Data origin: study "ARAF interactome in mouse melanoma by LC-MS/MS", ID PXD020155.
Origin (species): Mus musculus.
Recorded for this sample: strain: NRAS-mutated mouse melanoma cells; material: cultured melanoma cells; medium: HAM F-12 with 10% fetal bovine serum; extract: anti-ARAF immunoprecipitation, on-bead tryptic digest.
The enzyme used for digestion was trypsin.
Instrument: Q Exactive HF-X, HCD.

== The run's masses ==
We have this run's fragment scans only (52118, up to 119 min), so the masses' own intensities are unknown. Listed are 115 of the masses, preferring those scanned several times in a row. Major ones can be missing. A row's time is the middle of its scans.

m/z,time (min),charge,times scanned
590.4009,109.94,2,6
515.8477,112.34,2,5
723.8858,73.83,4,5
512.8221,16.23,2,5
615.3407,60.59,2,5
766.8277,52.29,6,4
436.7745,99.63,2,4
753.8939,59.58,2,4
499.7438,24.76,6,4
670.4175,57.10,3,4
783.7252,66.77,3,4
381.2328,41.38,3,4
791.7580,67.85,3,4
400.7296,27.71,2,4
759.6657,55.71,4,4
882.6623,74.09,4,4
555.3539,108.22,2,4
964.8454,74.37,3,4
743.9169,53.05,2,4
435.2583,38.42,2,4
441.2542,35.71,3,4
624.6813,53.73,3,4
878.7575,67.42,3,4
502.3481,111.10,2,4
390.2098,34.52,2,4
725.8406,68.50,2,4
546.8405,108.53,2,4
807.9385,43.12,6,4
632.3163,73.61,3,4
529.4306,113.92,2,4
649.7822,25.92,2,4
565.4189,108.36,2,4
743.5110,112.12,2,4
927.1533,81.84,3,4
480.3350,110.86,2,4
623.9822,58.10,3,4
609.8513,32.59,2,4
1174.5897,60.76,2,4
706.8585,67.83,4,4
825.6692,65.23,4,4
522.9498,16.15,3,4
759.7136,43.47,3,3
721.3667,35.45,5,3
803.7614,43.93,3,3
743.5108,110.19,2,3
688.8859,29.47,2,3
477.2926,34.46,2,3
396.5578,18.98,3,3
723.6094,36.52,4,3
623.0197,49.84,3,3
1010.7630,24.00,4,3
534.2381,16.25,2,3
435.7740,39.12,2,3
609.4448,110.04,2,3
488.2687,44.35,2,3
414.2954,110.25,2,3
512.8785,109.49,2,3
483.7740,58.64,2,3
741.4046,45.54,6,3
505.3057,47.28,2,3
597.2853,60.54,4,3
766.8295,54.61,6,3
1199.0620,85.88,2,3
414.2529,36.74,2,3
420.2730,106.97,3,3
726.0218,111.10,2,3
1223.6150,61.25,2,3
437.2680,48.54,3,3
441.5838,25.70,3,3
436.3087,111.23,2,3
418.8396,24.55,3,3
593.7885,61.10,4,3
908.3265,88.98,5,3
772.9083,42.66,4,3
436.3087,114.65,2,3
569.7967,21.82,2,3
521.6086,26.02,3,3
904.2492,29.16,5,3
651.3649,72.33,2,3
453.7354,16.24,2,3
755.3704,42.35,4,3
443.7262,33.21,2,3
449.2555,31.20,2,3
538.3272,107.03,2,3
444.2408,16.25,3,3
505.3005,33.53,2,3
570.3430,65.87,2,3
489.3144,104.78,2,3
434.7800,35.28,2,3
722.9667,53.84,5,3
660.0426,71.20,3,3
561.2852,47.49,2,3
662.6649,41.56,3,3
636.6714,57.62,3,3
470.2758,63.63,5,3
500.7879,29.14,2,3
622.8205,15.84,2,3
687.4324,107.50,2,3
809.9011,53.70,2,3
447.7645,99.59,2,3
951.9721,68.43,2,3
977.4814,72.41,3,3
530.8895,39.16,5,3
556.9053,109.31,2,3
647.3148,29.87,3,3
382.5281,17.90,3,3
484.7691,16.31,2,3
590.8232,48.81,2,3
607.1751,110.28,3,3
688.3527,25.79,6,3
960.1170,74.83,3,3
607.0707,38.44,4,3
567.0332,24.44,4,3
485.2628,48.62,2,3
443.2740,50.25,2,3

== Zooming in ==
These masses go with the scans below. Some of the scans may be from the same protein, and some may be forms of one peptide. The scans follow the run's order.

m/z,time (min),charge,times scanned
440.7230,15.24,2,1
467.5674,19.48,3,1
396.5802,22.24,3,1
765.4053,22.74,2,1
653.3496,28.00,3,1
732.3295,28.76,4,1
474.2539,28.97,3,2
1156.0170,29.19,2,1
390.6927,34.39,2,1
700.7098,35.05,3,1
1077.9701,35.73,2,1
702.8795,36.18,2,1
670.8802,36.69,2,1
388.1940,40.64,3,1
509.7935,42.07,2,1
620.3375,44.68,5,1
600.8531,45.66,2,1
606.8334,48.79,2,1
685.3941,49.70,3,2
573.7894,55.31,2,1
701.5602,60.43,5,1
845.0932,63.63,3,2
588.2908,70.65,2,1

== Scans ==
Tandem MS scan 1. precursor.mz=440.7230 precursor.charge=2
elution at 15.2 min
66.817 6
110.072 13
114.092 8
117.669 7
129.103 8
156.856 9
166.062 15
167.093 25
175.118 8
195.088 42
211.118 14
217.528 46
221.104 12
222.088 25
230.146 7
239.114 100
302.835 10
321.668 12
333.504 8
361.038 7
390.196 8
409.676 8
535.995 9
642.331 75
Assignments:
ion	m/z
imm(H)	110.072
y1	175.118
a2	211.118
b2-H2O	221.104
b2	239.114
y6^2	321.668
y7^2	390.196
y6	642.331
Peptide call: THPQQGGR - 90%
Source protein: Coiled-coil domain-containing protein 9 (Ccdc9, Q8VC31)

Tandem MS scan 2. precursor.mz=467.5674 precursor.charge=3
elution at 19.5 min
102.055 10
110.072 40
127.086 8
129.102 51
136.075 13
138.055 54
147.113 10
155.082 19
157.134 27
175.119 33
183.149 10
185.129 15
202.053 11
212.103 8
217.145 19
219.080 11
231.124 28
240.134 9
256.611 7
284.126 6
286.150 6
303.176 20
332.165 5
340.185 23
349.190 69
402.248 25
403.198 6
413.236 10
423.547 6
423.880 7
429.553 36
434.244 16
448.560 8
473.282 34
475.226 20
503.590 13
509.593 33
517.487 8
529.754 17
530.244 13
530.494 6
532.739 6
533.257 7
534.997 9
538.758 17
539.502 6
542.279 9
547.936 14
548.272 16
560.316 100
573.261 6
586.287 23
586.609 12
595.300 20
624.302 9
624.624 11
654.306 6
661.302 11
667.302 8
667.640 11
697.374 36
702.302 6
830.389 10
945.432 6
Assignments:
ion	m/z
imm(E)	102.055
y1	175.119
b3	212.103
y10^3	429.553
y11^3	448.560
y8-H2O^2	529.754
y8-NH3^2	530.244
y8^2	538.758
y9-H2O^2	586.287
y9^2	595.300
Peptide call: GGPLEESERDRR - 90%
Source protein: Coiled-coil domain-containing protein 9 (Ccdc9, Q8VC31)
Probable co-eluting peptide: IAM[+15.9949]ENDDGRTEEEKHSAVQR (5+), giving b2 185.129, y2 303.176, b3 332.165, y3 402.248, y4 473.282, y5 560.316, y6 697.374

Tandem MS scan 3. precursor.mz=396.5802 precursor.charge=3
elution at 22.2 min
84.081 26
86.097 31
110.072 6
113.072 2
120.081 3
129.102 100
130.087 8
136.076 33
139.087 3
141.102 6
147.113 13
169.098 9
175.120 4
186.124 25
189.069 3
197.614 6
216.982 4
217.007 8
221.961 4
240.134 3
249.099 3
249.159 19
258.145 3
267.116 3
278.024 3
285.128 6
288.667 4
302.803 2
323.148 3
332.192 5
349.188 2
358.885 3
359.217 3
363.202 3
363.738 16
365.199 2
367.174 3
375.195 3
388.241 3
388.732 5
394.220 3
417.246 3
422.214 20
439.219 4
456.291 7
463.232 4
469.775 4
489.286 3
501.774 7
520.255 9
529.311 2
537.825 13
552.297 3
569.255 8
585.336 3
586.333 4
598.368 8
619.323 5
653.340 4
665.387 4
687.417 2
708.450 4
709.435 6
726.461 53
Assignments:
ion	m/z
imm(K-NH3)	84.081
imm(L/I)	86.097
y1-H2O	129.102
y1-NH3	130.087
imm(Y)	136.076
y1	147.113
a2	249.159
internal-YGK	349.188
y9^3	358.885
y9^3 isotope	359.217
y6^2	363.738
y8^2	456.291
y9-NH3^2	529.311
y9^2	537.825
y6-NH3	709.435
y6	726.461
Peptide call: LYGKPIRVNK - 90%
Source protein: Splicing factor 3B subunit 4 (Sf3b4, Q8QZY9)

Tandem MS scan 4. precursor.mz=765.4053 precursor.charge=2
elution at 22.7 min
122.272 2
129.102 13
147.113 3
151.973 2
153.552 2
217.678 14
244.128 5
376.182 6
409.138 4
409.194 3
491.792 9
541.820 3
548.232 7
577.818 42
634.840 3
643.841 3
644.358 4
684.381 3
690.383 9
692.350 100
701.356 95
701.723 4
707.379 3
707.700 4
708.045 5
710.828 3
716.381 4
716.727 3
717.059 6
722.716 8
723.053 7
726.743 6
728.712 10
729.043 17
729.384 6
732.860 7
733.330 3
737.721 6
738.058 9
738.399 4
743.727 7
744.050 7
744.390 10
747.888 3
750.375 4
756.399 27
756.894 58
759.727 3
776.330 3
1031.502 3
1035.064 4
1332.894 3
Assignments:
ion	m/z
y1-H2O	129.102
y1	147.113
b3	244.128
y3	376.182
b9^2	491.792
y5	548.232
b11^2	577.818
b12^2	634.840
y11^2	643.841
y12-H2O^2	684.381
b13^2	692.350
prec-H2O^2	756.399
prec-NH3^2	756.894
y7	776.330
y9	1031.502
Peptide call: SGVVRVRVEGDNDK - 99%
Source protein: FMR1 autosomal homolog 2 (Fxr2, A0A991EKZ2)

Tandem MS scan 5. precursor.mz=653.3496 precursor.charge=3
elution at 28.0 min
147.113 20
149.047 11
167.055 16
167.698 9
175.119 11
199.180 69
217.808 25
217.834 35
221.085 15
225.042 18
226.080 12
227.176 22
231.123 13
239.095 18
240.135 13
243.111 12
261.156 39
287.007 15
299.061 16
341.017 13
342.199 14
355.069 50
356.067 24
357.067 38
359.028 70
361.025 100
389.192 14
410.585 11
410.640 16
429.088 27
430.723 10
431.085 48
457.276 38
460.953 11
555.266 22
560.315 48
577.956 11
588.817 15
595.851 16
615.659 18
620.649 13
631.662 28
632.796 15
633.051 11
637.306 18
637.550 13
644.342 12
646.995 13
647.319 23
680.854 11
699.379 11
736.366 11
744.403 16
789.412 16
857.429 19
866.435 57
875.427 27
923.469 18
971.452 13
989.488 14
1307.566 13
Assignments:
ion	m/z
y1	147.113
a2	199.180
b2	227.176
y2	261.156
b3	342.199
y7^2	430.723
y4	457.276
y16^3	615.659
y13^2	744.403
y15-H2O^2	857.429
y15^2	866.435
y8	989.488
Peptide call: IIDEKTGVIEHEHPVNK - 99%
Source protein: Disabled homolog 2 (Dab2, P98078)

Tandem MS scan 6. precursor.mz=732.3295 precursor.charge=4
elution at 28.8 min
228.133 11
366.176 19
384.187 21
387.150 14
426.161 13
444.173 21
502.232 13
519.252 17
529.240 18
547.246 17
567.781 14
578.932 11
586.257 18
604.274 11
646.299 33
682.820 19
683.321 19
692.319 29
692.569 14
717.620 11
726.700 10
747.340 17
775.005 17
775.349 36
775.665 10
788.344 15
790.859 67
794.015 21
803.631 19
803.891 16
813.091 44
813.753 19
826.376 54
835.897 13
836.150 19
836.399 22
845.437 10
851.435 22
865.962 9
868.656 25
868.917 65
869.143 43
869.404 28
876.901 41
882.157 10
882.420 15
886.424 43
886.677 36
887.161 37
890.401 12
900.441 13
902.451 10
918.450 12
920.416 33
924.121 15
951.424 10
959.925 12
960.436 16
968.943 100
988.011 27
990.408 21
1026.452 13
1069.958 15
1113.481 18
Assignments:
ion	m/z
b5-H2O	366.176
b5	384.187
internal-PSSD	387.150
a6	519.252
b6-H2O	529.240
b6	547.246
y9^2	567.781
b7-H2O	586.257
b7	604.274
y17^3	646.299
y11^2	682.820
b8-H2O	683.321
y12^2	747.340
y21^3	775.005
b9	788.344
y13^2	790.859
y22^3	794.015
y14^2	826.376
y15^2	876.901
y16^2	920.416
y17-H2O^2	959.925
y17-NH3^2	960.436
y17^2	968.943
b11	990.408
y18^2	1026.452
y19^2	1069.958
y20^2	1113.481
Peptide call: TGGPAYGPSSDPSTASETESEKREESNR - 99%
Source protein: FMR1 autosomal homolog 2 (Fxr2, A0A991EKZ2)

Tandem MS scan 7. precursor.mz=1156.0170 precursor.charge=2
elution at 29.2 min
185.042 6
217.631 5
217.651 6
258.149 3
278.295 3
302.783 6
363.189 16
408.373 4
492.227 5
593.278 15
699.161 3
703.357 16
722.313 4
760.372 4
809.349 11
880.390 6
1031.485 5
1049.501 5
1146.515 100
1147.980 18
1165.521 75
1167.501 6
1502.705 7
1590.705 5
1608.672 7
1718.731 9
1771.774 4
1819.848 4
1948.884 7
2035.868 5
Assignments:
ion	m/z
y2-H2O	258.149
y3	363.189
y4	492.227
y5	593.278
b7	703.357
y6	722.313
b8	760.372
y7	809.349
y8	880.390
b11	1031.485
b12	1146.515
y11	1165.521
b16	1502.705
y16-H2O	1590.705
y16	1608.672
b18	1718.731
y17	1771.774
b20	1948.884
b21	2035.868
Peptide call: RTGGPAYGPSSDPSTASETESEK - 99%
Source protein: FMR1 autosomal homolog 2 (Fxr2, A0A991EKZ2)

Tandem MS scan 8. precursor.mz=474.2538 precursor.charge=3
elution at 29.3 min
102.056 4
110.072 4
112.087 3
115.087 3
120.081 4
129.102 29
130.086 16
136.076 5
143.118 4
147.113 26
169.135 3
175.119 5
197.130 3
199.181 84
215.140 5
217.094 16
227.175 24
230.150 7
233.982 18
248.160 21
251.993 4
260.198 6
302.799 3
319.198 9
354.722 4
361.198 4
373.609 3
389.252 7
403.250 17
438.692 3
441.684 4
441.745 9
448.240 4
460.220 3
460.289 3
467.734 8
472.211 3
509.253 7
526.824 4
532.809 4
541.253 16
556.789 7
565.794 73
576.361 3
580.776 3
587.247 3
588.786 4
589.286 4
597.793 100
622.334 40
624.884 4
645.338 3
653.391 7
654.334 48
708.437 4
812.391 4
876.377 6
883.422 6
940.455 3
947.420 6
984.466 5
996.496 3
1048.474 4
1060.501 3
Assignments:
ion	m/z
imm(E)	102.056
imm(R-NH3)	112.087
y1-H2O	129.102
y1-NH3	130.086
y1	147.113
a2	199.181
b2	227.175
y2-H2O	230.150
y2	248.160
y3	319.198
y4	448.240
y8^2	467.734
y9-CH4SO^2	509.253
y9^2	541.253
y10-CH4SO^2	565.794
y10-H2O^2	588.786
y10-H2O^2 isotope	589.286
y10^2	597.793
y11-CH4SO^2	622.334
y11^2	654.334
Peptide call: LLLM[+15.9949]SRNEEATK - 99%
Source protein: FMR1 autosomal homolog 2 (Fxr2, A0A991EKZ2)

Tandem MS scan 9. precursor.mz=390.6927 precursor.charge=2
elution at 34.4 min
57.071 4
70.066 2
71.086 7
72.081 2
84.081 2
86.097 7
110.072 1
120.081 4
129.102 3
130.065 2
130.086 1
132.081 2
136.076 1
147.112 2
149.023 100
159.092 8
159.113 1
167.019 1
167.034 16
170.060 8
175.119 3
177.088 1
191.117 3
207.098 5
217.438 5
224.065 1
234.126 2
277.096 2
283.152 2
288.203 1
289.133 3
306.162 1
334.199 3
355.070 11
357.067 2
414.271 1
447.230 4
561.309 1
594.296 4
Assignments: no assignments
Peptide call: unidentified

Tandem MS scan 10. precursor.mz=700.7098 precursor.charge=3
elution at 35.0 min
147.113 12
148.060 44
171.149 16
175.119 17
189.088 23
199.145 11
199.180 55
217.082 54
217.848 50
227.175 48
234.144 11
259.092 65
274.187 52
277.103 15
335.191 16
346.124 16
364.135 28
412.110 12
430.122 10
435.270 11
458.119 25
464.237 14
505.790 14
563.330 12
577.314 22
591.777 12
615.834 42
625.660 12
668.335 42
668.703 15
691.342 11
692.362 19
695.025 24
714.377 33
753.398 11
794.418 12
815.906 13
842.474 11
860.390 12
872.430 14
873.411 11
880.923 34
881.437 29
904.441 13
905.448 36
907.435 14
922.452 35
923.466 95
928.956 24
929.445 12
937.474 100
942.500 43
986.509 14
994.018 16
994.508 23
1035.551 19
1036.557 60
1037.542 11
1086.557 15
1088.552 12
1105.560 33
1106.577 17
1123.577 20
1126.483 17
Against scan 8, the neutral mass is about 679.37 Da heavier. Shared peaks include that scan's b2 and y1. Moved by the same mass, divided by the ion's charge: that scan's y9^2 to 880.923 (y15^2 here), y10^2 to 937.474 (y16^2 here), y11^2 to 994.018 (y17^2 here).
Assignments:
ion	m/z
y1	147.113
a2	199.180
b2	227.175
y2	234.144
y3	335.191
y4	464.237
y5	577.314
prec-NH3^3	695.025
y6	714.377
b13-H2O^2	753.398
y7	842.474
y15-NH3^2	872.430
y15^2	880.923
y16-NH3^2	928.956
y16^2	937.474
y17^2	994.018
b9	1086.557
Peptide call: LLLMSRNEEATKHLETSK - 99%
Source protein: FMR1 autosomal homolog 2 (Fxr2, A0A991EKZ2)

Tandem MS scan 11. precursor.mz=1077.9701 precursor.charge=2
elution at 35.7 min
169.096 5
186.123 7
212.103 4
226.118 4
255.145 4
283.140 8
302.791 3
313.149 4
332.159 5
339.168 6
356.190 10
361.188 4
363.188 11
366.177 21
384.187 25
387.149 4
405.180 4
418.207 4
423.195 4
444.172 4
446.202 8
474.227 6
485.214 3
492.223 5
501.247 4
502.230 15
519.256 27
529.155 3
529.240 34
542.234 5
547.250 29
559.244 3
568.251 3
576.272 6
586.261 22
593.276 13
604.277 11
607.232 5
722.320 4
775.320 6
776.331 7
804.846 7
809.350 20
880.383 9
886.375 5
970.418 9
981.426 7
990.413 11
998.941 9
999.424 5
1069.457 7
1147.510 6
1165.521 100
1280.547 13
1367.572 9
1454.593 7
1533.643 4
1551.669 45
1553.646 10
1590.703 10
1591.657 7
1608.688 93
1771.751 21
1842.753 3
Relative to scan 7, this peptide measures about 156.09 Da lighter. Shared peaks include scan 7's y4, y5, y6, y7, y8, y11, y16 and y17. Shifted by that mass: that scan's b7 to 547.250 (b6 here), b8 to 604.277 (b7 here), b12 to 990.413 (b11 here).
Assignments:
ion	m/z
internal-PA	169.096
internal-GGP	212.103
internal-GPA	226.118
internal-GGPA	283.140
b4	313.149
internal-PAY	332.159
a5	356.190
y3	363.188
b5-H2O	366.177
b5	384.187
internal-PSSD	387.149
y4-H2O	474.227
y4	492.223
a6	519.256
b6-H2O	529.240
b6	547.250
a7	576.272
b7-H2O	586.261
y5	593.276
b7	604.277
y6	722.320
y15^2	776.331
y16^2	804.846
y7	809.350
y8	880.383
y17^2	886.375
y19^2	970.418
y9	981.426
b11	990.413
y20^2	998.941
prec-NH3^2	1069.457
y11-H2O	1147.510
y11	1165.521
y12	1280.547
y13	1367.572
y14	1454.593
y15-H2O	1533.643
y15	1551.669
y16-H2O	1590.703
y16-NH3	1591.657
y16	1608.688
y17	1771.751
y18	1842.753
Peptide call: TGGPAYGPSSDPSTASETESEK - 99%
Source protein: FMR1 autosomal homolog 2 (Fxr2, A0A991EKZ2)

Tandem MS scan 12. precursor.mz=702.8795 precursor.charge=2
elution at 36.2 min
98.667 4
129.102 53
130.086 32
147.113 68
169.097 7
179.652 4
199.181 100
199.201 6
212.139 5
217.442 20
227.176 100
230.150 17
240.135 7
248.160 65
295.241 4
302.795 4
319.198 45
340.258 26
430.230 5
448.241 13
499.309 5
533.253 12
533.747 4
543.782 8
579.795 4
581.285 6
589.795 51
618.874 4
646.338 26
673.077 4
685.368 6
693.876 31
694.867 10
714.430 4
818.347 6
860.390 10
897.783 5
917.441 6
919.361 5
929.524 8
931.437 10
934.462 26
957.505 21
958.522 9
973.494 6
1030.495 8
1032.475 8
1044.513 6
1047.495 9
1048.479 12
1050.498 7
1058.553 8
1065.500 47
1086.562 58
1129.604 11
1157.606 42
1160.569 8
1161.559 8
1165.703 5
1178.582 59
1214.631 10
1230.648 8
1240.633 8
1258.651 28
Against scan 8, the neutral mass is about 16.00 Da lighter. Recurring here: scan 8's b2, y1, y2, y3 and y4. Moved by the same mass, divided by the ion's charge: scan 8's y9^2 to 533.253, y10^2 to 589.795, y11^2 to 646.338.
Assignments:
ion	m/z
y1-H2O	129.102
y1-NH3	130.086
y1	147.113
a2	199.181
b2	227.176
y2-H2O	230.150
y2	248.160
y3	319.198
b3	340.258
y4-H2O	430.230
y4	448.241
y9^2	533.253
b9^2	543.782
y10-NH3^2	581.285
y10^2	589.795
y11^2	646.338
prec-H2O^2	693.876
b6	714.430
y8-NH3	917.441
y8	934.462
y9-H2O	1047.495
y9-NH3	1048.479
y9	1065.500
b9	1086.562
a10	1129.604
b10	1157.606
y10-H2O	1160.569
y10-NH3	1161.559
y10	1178.582
a11	1230.648
b11-H2O	1240.633
b11	1258.651
Peptide call: LLLMSRNEEATK - 99%
Source protein: FMR1 autosomal homolog 2 (Fxr2, A0A991EKZ2)

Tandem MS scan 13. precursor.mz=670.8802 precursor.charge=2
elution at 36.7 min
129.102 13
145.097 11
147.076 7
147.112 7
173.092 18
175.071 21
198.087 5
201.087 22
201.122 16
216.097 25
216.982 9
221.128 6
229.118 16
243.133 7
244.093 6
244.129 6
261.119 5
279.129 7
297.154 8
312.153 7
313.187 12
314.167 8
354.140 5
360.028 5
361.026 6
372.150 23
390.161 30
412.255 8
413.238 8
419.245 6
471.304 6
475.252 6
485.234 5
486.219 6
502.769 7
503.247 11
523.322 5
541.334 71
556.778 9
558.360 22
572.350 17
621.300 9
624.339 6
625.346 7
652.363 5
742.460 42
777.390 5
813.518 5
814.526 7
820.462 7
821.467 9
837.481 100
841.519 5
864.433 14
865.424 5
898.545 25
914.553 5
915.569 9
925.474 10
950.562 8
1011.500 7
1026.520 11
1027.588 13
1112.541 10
Assignments:
ion	m/z
y1-H2O	129.102
y1	147.112
a2	173.092
b2	201.087
b3	314.167
y8-H2O^2	412.255
y4	471.304
y5	572.350
y7	742.460
y8	841.519
y9	898.545
y10	1027.588
Peptide call: AELEGVAVTAPRK - 99%
Source protein: Coiled-coil domain-containing protein 9 (Ccdc9, Q8VC31)

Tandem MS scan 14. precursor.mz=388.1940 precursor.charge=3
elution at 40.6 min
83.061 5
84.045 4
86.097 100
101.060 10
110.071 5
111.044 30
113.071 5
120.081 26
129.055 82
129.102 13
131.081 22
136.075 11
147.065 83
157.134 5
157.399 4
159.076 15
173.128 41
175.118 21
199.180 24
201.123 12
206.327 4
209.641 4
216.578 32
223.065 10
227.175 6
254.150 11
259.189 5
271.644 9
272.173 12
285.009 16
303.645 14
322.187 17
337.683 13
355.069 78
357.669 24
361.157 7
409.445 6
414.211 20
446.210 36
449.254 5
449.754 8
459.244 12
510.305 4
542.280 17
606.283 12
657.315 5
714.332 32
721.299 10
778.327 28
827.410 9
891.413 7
Assignments:
ion	m/z
imm(L/I)	86.097
imm(H)	110.071
imm(F)	120.081
a2	131.081
b2	159.076
y1	175.118
b3-H2O	254.150
y4-CH4SO^2	271.644
y4^2	303.645
y2	322.187
y5^2	361.157
y7-CH4SO^2	414.211
y7^2	446.210
y3	459.244
y4-CH4SO	542.280
y4	606.283
y6-CH4SO	714.332
y5	721.299
y6	778.327
y7-CH4SO	827.410
y7	891.413
Peptide call: ASLLGDM[+15.9949]HFR - 99%
Source protein: FMR1 autosomal homolog 2 (Fxr2, A0A991EKZ2)

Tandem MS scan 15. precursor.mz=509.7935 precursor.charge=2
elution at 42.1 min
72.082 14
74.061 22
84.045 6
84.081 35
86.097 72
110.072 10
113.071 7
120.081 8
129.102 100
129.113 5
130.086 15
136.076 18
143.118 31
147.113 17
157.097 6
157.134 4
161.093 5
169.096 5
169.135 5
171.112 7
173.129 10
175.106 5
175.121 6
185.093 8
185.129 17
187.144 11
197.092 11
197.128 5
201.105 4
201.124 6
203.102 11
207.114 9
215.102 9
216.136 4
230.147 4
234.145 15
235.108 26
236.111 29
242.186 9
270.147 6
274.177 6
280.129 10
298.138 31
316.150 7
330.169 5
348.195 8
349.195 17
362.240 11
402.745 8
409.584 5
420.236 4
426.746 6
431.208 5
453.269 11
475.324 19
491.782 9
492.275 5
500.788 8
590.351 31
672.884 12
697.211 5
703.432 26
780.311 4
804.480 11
Assignments:
ion	m/z
imm(T)	74.061
imm(K-NH3)	84.081
imm(L/I)	86.097
y1-H2O	129.102
y1-NH3	130.086
y1	147.113
b2-H2O	197.092
b2	215.102
y2-H2O	216.136
y2	234.145
b3-H2O	298.138
b3	316.150
y3	362.240
y7^2	402.745
y8^2	453.269
y4	475.324
prec-H2O^2	500.788
y5	590.351
y6	703.432
y7	804.480
Peptide call: [+42.0106]-ATTLDLKSK - 99%
Source protein: Coiled-coil domain-containing protein 9 (Ccdc9, Q8VC31)

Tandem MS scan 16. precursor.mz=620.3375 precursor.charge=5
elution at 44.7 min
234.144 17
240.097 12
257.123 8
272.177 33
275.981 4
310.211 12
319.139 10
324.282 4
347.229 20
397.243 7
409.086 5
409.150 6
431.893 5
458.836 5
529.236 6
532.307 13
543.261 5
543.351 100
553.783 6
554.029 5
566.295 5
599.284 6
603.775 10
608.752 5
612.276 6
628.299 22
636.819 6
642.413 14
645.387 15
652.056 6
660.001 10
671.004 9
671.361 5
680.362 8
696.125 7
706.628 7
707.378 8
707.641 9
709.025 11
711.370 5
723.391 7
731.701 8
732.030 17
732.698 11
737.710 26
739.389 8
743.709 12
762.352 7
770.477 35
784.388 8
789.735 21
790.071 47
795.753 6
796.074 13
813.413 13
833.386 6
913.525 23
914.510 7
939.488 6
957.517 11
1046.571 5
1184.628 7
Assignments:
ion	m/z
y2	234.144
b2-NH3	240.097
b2	257.123
y5^2	272.177
internal-PVL	310.211
y3	347.229
internal-PVLS	397.243
y5	543.351
b11-NH3^2	628.299
b11^2	636.819
y6	642.413
y19^3	652.056
b20^3	743.709
y8	770.477
b22^3	795.753
y18^2	913.525
b17-H2O^2	939.488
Peptide call: QQQQQHASHAKPSSRPVVFSVGAVPVLSK - 90%
Source protein: Selenocysteine insertion sequence-binding protein 2 (Secisbp2, Q3U1C4)

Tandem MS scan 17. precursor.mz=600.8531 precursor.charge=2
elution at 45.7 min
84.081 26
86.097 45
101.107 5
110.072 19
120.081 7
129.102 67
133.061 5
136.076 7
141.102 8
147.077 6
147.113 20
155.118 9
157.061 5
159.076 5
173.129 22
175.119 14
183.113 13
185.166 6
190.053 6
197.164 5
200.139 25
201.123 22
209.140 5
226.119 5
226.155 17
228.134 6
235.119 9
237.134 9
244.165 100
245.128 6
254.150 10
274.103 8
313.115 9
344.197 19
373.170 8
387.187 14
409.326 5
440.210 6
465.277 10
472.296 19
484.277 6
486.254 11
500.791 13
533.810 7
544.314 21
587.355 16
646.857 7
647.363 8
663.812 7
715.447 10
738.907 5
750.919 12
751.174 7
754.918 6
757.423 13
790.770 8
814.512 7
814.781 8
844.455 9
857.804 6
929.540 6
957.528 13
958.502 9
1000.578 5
Assignments:
ion	m/z
imm(K-NH3)	84.081
imm(L/I)	86.097
imm(K)	101.107
imm(F)	120.081
y1-H2O	129.102
y1	147.113
internal-SA	159.076
a2	173.129
b2-H2O	183.113
b2	201.123
y2-H2O	226.155
y2	244.165
internal-PF	245.128
b3-H2O	254.150
internal-SAD	274.103
internal-PFV	344.197
internal-SADV	373.170
b4	387.187
y8^2	465.277
b5	486.254
y9^2	500.791
y10^2	544.314
y5	587.355
y6	715.447
y7	814.512
y8	929.540
b9	957.528
y9	1000.578
Peptide call: LSADVKPFVPK - 99%
Source protein: Selenocysteine insertion sequence-binding protein 2 (Secisbp2, Q3U1C4)

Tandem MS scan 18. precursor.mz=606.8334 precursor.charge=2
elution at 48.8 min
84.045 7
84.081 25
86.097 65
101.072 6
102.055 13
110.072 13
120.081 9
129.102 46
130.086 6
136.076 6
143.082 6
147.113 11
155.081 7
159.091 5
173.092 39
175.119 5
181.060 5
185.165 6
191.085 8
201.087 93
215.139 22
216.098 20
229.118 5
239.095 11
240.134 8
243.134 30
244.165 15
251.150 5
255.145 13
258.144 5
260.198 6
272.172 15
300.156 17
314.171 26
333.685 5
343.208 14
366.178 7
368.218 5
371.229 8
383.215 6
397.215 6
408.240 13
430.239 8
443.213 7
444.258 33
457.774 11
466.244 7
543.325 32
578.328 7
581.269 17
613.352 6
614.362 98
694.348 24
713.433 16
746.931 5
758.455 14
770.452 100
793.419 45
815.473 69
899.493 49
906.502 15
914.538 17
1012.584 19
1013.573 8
Relative to scan 13, the neutral mass is about 128.09 Da lighter. Recurring here: that scan's b2 and b3. Moved by the same mass: scan 13's y4 to 343.208 (y3 here), y5 to 444.258 (y4 here), y7 to 614.362 (y6 here), y8 to 713.433 (y7 here), y9 to 770.452 (y8 here).
Assignments:
ion	m/z
imm(E-H2O)	84.045
imm(L/I)	86.097
imm(E)	102.055
a2	173.092
y1	175.119
b2	201.087
internal-EL-CO	215.139
internal-EL	243.134
y2-NH3	255.145
y2	272.172
internal-LEG	300.156
b3	314.171
y3	343.208
internal-VAVT	371.229
b4	443.213
y4	444.258
y5	543.325
y6	614.362
y7	713.433
y8	770.452
y9	899.493
y10	1012.584
Peptide call: AELEGVAVTAPR - 99%
Source protein: Coiled-coil domain-containing protein 9 (Ccdc9, Q8VC31)
Probable co-eluting peptide: SQIHDIVLVGGSTRIPK (3+), giving y1 147.113, b2 216.098, y2 244.165, b4 466.244, b5 581.269, b6 694.348, y7 758.455, b7 793.419, y8 815.473, b8 906.502, y9 914.538

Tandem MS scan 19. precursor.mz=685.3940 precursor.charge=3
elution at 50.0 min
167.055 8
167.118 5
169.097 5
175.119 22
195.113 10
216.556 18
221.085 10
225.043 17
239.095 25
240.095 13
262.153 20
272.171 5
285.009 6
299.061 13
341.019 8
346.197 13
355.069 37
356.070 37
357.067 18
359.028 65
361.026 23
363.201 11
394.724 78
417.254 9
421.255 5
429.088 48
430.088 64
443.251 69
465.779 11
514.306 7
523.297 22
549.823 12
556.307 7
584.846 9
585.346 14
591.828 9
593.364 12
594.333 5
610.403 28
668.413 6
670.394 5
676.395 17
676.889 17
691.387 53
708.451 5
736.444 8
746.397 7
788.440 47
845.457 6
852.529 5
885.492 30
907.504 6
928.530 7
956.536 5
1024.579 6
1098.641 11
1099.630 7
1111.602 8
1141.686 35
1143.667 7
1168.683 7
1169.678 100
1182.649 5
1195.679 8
Assignments:
ion	m/z
internal-PP-CO	167.118
internal-PA	169.097
y1	175.119
internal-PP	195.113
y5^2	262.153
y7^2	346.197
internal-PPPA	363.201
y8^2	394.724
b9^2	417.254
y9^2	443.251
b10^2	465.779
b11^2	514.306
y5	523.297
b12^2	549.823
b13^2	585.346
y6	594.333
y7	691.387
a8	708.451
b8	736.444
y8	788.440
y9	885.492
y10	956.536
b12	1098.641
a13	1141.686
b13	1169.678
Peptide call: AAVGPARLPPPAAPPPAPPPGR - 99%
Source protein: FMR1 autosomal homolog 2 (Fxr2, A0A991EKZ2)

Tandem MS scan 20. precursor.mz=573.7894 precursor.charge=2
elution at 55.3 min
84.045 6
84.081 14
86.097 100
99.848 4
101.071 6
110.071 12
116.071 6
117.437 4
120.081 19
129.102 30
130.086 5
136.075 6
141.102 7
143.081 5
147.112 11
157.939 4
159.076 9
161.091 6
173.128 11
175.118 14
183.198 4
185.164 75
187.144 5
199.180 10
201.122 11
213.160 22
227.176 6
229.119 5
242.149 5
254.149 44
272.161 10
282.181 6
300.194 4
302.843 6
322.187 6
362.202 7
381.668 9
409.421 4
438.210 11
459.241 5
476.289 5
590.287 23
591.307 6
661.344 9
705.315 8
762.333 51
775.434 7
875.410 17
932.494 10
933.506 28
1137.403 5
Relative to scan 14, the neutral mass is about 16.00 Da lighter. Recurring here: that scan's b2, y1, y2 and y3. Moved by the same mass, divided by the ion's charge: that scan's y4 to 590.287, y5 to 705.315, y6 to 762.333, y7 to 875.410, y7^2 to 438.210.
Assignments:
ion	m/z
imm(L/I)	86.097
imm(H)	110.071
imm(F)	120.081
b2	159.076
internal-SL-CO	173.128
y1	175.118
internal-LL-CO	199.180
internal-SL	201.122
internal-LL	227.176
b3-H2O	254.149
b3	272.161
y2	322.187
y6^2	381.668
y7^2	438.210
y3	459.241
y4	590.287
y5	705.315
y6	762.333
y7	875.410
Peptide call: ASLLGDMHFR - 99%
Source protein: FMR1 autosomal homolog 2 (Fxr2, A0A991EKZ2)

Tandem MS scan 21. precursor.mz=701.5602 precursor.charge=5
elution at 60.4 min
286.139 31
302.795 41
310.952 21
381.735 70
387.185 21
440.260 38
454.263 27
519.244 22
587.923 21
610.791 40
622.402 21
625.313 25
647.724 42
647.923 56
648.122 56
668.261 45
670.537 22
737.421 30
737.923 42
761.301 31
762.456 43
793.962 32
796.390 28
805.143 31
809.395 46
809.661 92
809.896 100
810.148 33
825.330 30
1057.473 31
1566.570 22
Assignments:
ion	m/z
y7^2	381.735
y4	440.260
y12^3	454.263
y28^5	647.724
y28^5 isotope	647.923
y28^5 2nd isotope	648.122
y13^2	737.421
y13^2 isotope	737.923
y7	762.456
y14^2	793.962
Peptide call: VGIPQEHVDHDDFDANQLLNKINEPPKPAPR - 60%
Source protein: Disabled homolog 2 (Dab2, P98078), if the peptide is right

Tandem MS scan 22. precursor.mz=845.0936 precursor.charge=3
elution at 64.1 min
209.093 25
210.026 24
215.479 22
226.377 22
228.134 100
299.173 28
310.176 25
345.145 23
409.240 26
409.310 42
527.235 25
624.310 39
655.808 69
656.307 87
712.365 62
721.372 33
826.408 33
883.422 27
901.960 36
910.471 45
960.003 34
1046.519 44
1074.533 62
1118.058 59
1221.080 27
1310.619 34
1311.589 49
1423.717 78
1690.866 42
Assignments:
ion	m/z
b3	228.134
b4	299.173
y2	310.176
y13^2	712.365
y17-NH3^2	901.960
y17^2	910.471
y18^2	960.003
y21^2	1074.533
y22^2	1118.058
y13	1423.717
b18	1690.866
Peptide call: GGLASGGDVEPGLPVEVRGSNGAFYK - 90%
Source protein: FMR1 autosomal homolog 2 (Fxr2, A0A991EKZ2)

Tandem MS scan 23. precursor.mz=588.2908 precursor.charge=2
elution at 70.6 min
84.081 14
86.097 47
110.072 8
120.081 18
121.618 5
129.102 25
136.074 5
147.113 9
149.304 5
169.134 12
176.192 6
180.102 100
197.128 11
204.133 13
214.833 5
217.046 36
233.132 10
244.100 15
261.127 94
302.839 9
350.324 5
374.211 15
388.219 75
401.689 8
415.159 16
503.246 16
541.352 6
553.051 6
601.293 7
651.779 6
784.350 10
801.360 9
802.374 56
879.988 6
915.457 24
Assignments:
ion	m/z
imm(K-NH3)	84.081
imm(L/I)	86.097
imm(H)	110.072
y1-H2O	129.102
y1	147.113
b2-CH4SO	197.128
a2	233.132
b2	261.127
b3	374.211
y6^2	401.689
y6	802.374
y7	915.457
Peptide call: M[+15.9949]LLQMQHMK - 45%
Source protein: Olfactory receptor (Olfr899, Q8VFB4), if the peptide is right

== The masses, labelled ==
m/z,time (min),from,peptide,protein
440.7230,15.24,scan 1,THPQQGGR,Ccdc9
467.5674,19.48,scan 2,GGPLEESERDRR,Ccdc9
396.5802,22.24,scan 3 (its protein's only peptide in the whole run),LYGKPIRVNK,Sf3b4 (rests on one peptide)
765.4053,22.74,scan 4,SGVVRVRVEGDNDK,Fxr2
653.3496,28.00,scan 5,IIDEKTGVIEHEHPVNK,Dab2
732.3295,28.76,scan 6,TGGPAYGPSSDPSTASETESEKREESNR,Fxr2
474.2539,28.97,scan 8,LLLM[+15.9949]SRNEEATK,Fxr2
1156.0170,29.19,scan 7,RTGGPAYGPSSDPSTASETESEK,Fxr2
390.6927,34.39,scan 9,unassigned,-
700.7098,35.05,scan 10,LLLMSRNEEATKHLETSK,Fxr2
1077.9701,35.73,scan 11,TGGPAYGPSSDPSTASETESEK,Fxr2
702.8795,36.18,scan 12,LLLMSRNEEATK,Fxr2
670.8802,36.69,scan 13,AELEGVAVTAPRK,Ccdc9
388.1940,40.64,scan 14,ASLLGDM[+15.9949]HFR,Fxr2
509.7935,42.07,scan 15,[+42.0106]-ATTLDLKSK,Ccdc9
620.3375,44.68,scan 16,QQQQQHASHAKPSSRPVVFSVGAVPVLSK,Secisbp2
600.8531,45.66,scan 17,LSADVKPFVPK,Secisbp2
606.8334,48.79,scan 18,AELEGVAVTAPR,Ccdc9
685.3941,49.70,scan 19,AAVGPARLPPPAAPPPAPPPGR,Fxr2
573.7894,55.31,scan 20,ASLLGDMHFR,Fxr2
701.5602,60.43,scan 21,VGIPQEHVDHDDFDANQLLNKINEPPKPAPR (uncertain),"Dab2, if the peptide is right"
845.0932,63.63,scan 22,GGLASGGDVEPGLPVEVRGSNGAFYK,Fxr2
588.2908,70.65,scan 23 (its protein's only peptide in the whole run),M[+15.9949]LLQMQHMK (only a guess),"Olfr899, if the peptide is right (rests on one peptide)"

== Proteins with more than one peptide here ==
- Scans 1, 2, 13, 15 and 18: 5 peptides of Coiled-coil domain-containing protein 9 (Ccdc9, Q8VC31). These scans cover residues 2-10, 45-57, 94-101 and 200-211 of its 543 residues.
- Scans 4, 6, 7, 8, 10, 11, 12, 14, 19, 20 and 22: 9 peptides of FMR1 autosomal homolog 2 (Fxr2, A0A991EKZ2). These scans cover residues 28-49, 77-102, 266-275, 281-298, 396-409 and 514-542 of its 749 residues.
- Scans 16 and 17: 2 peptides of Selenocysteine insertion sequence-binding protein 2 (Secisbp2, Q3U1C4). These scans cover residues 17-27 and 462-490 of its 858 residues.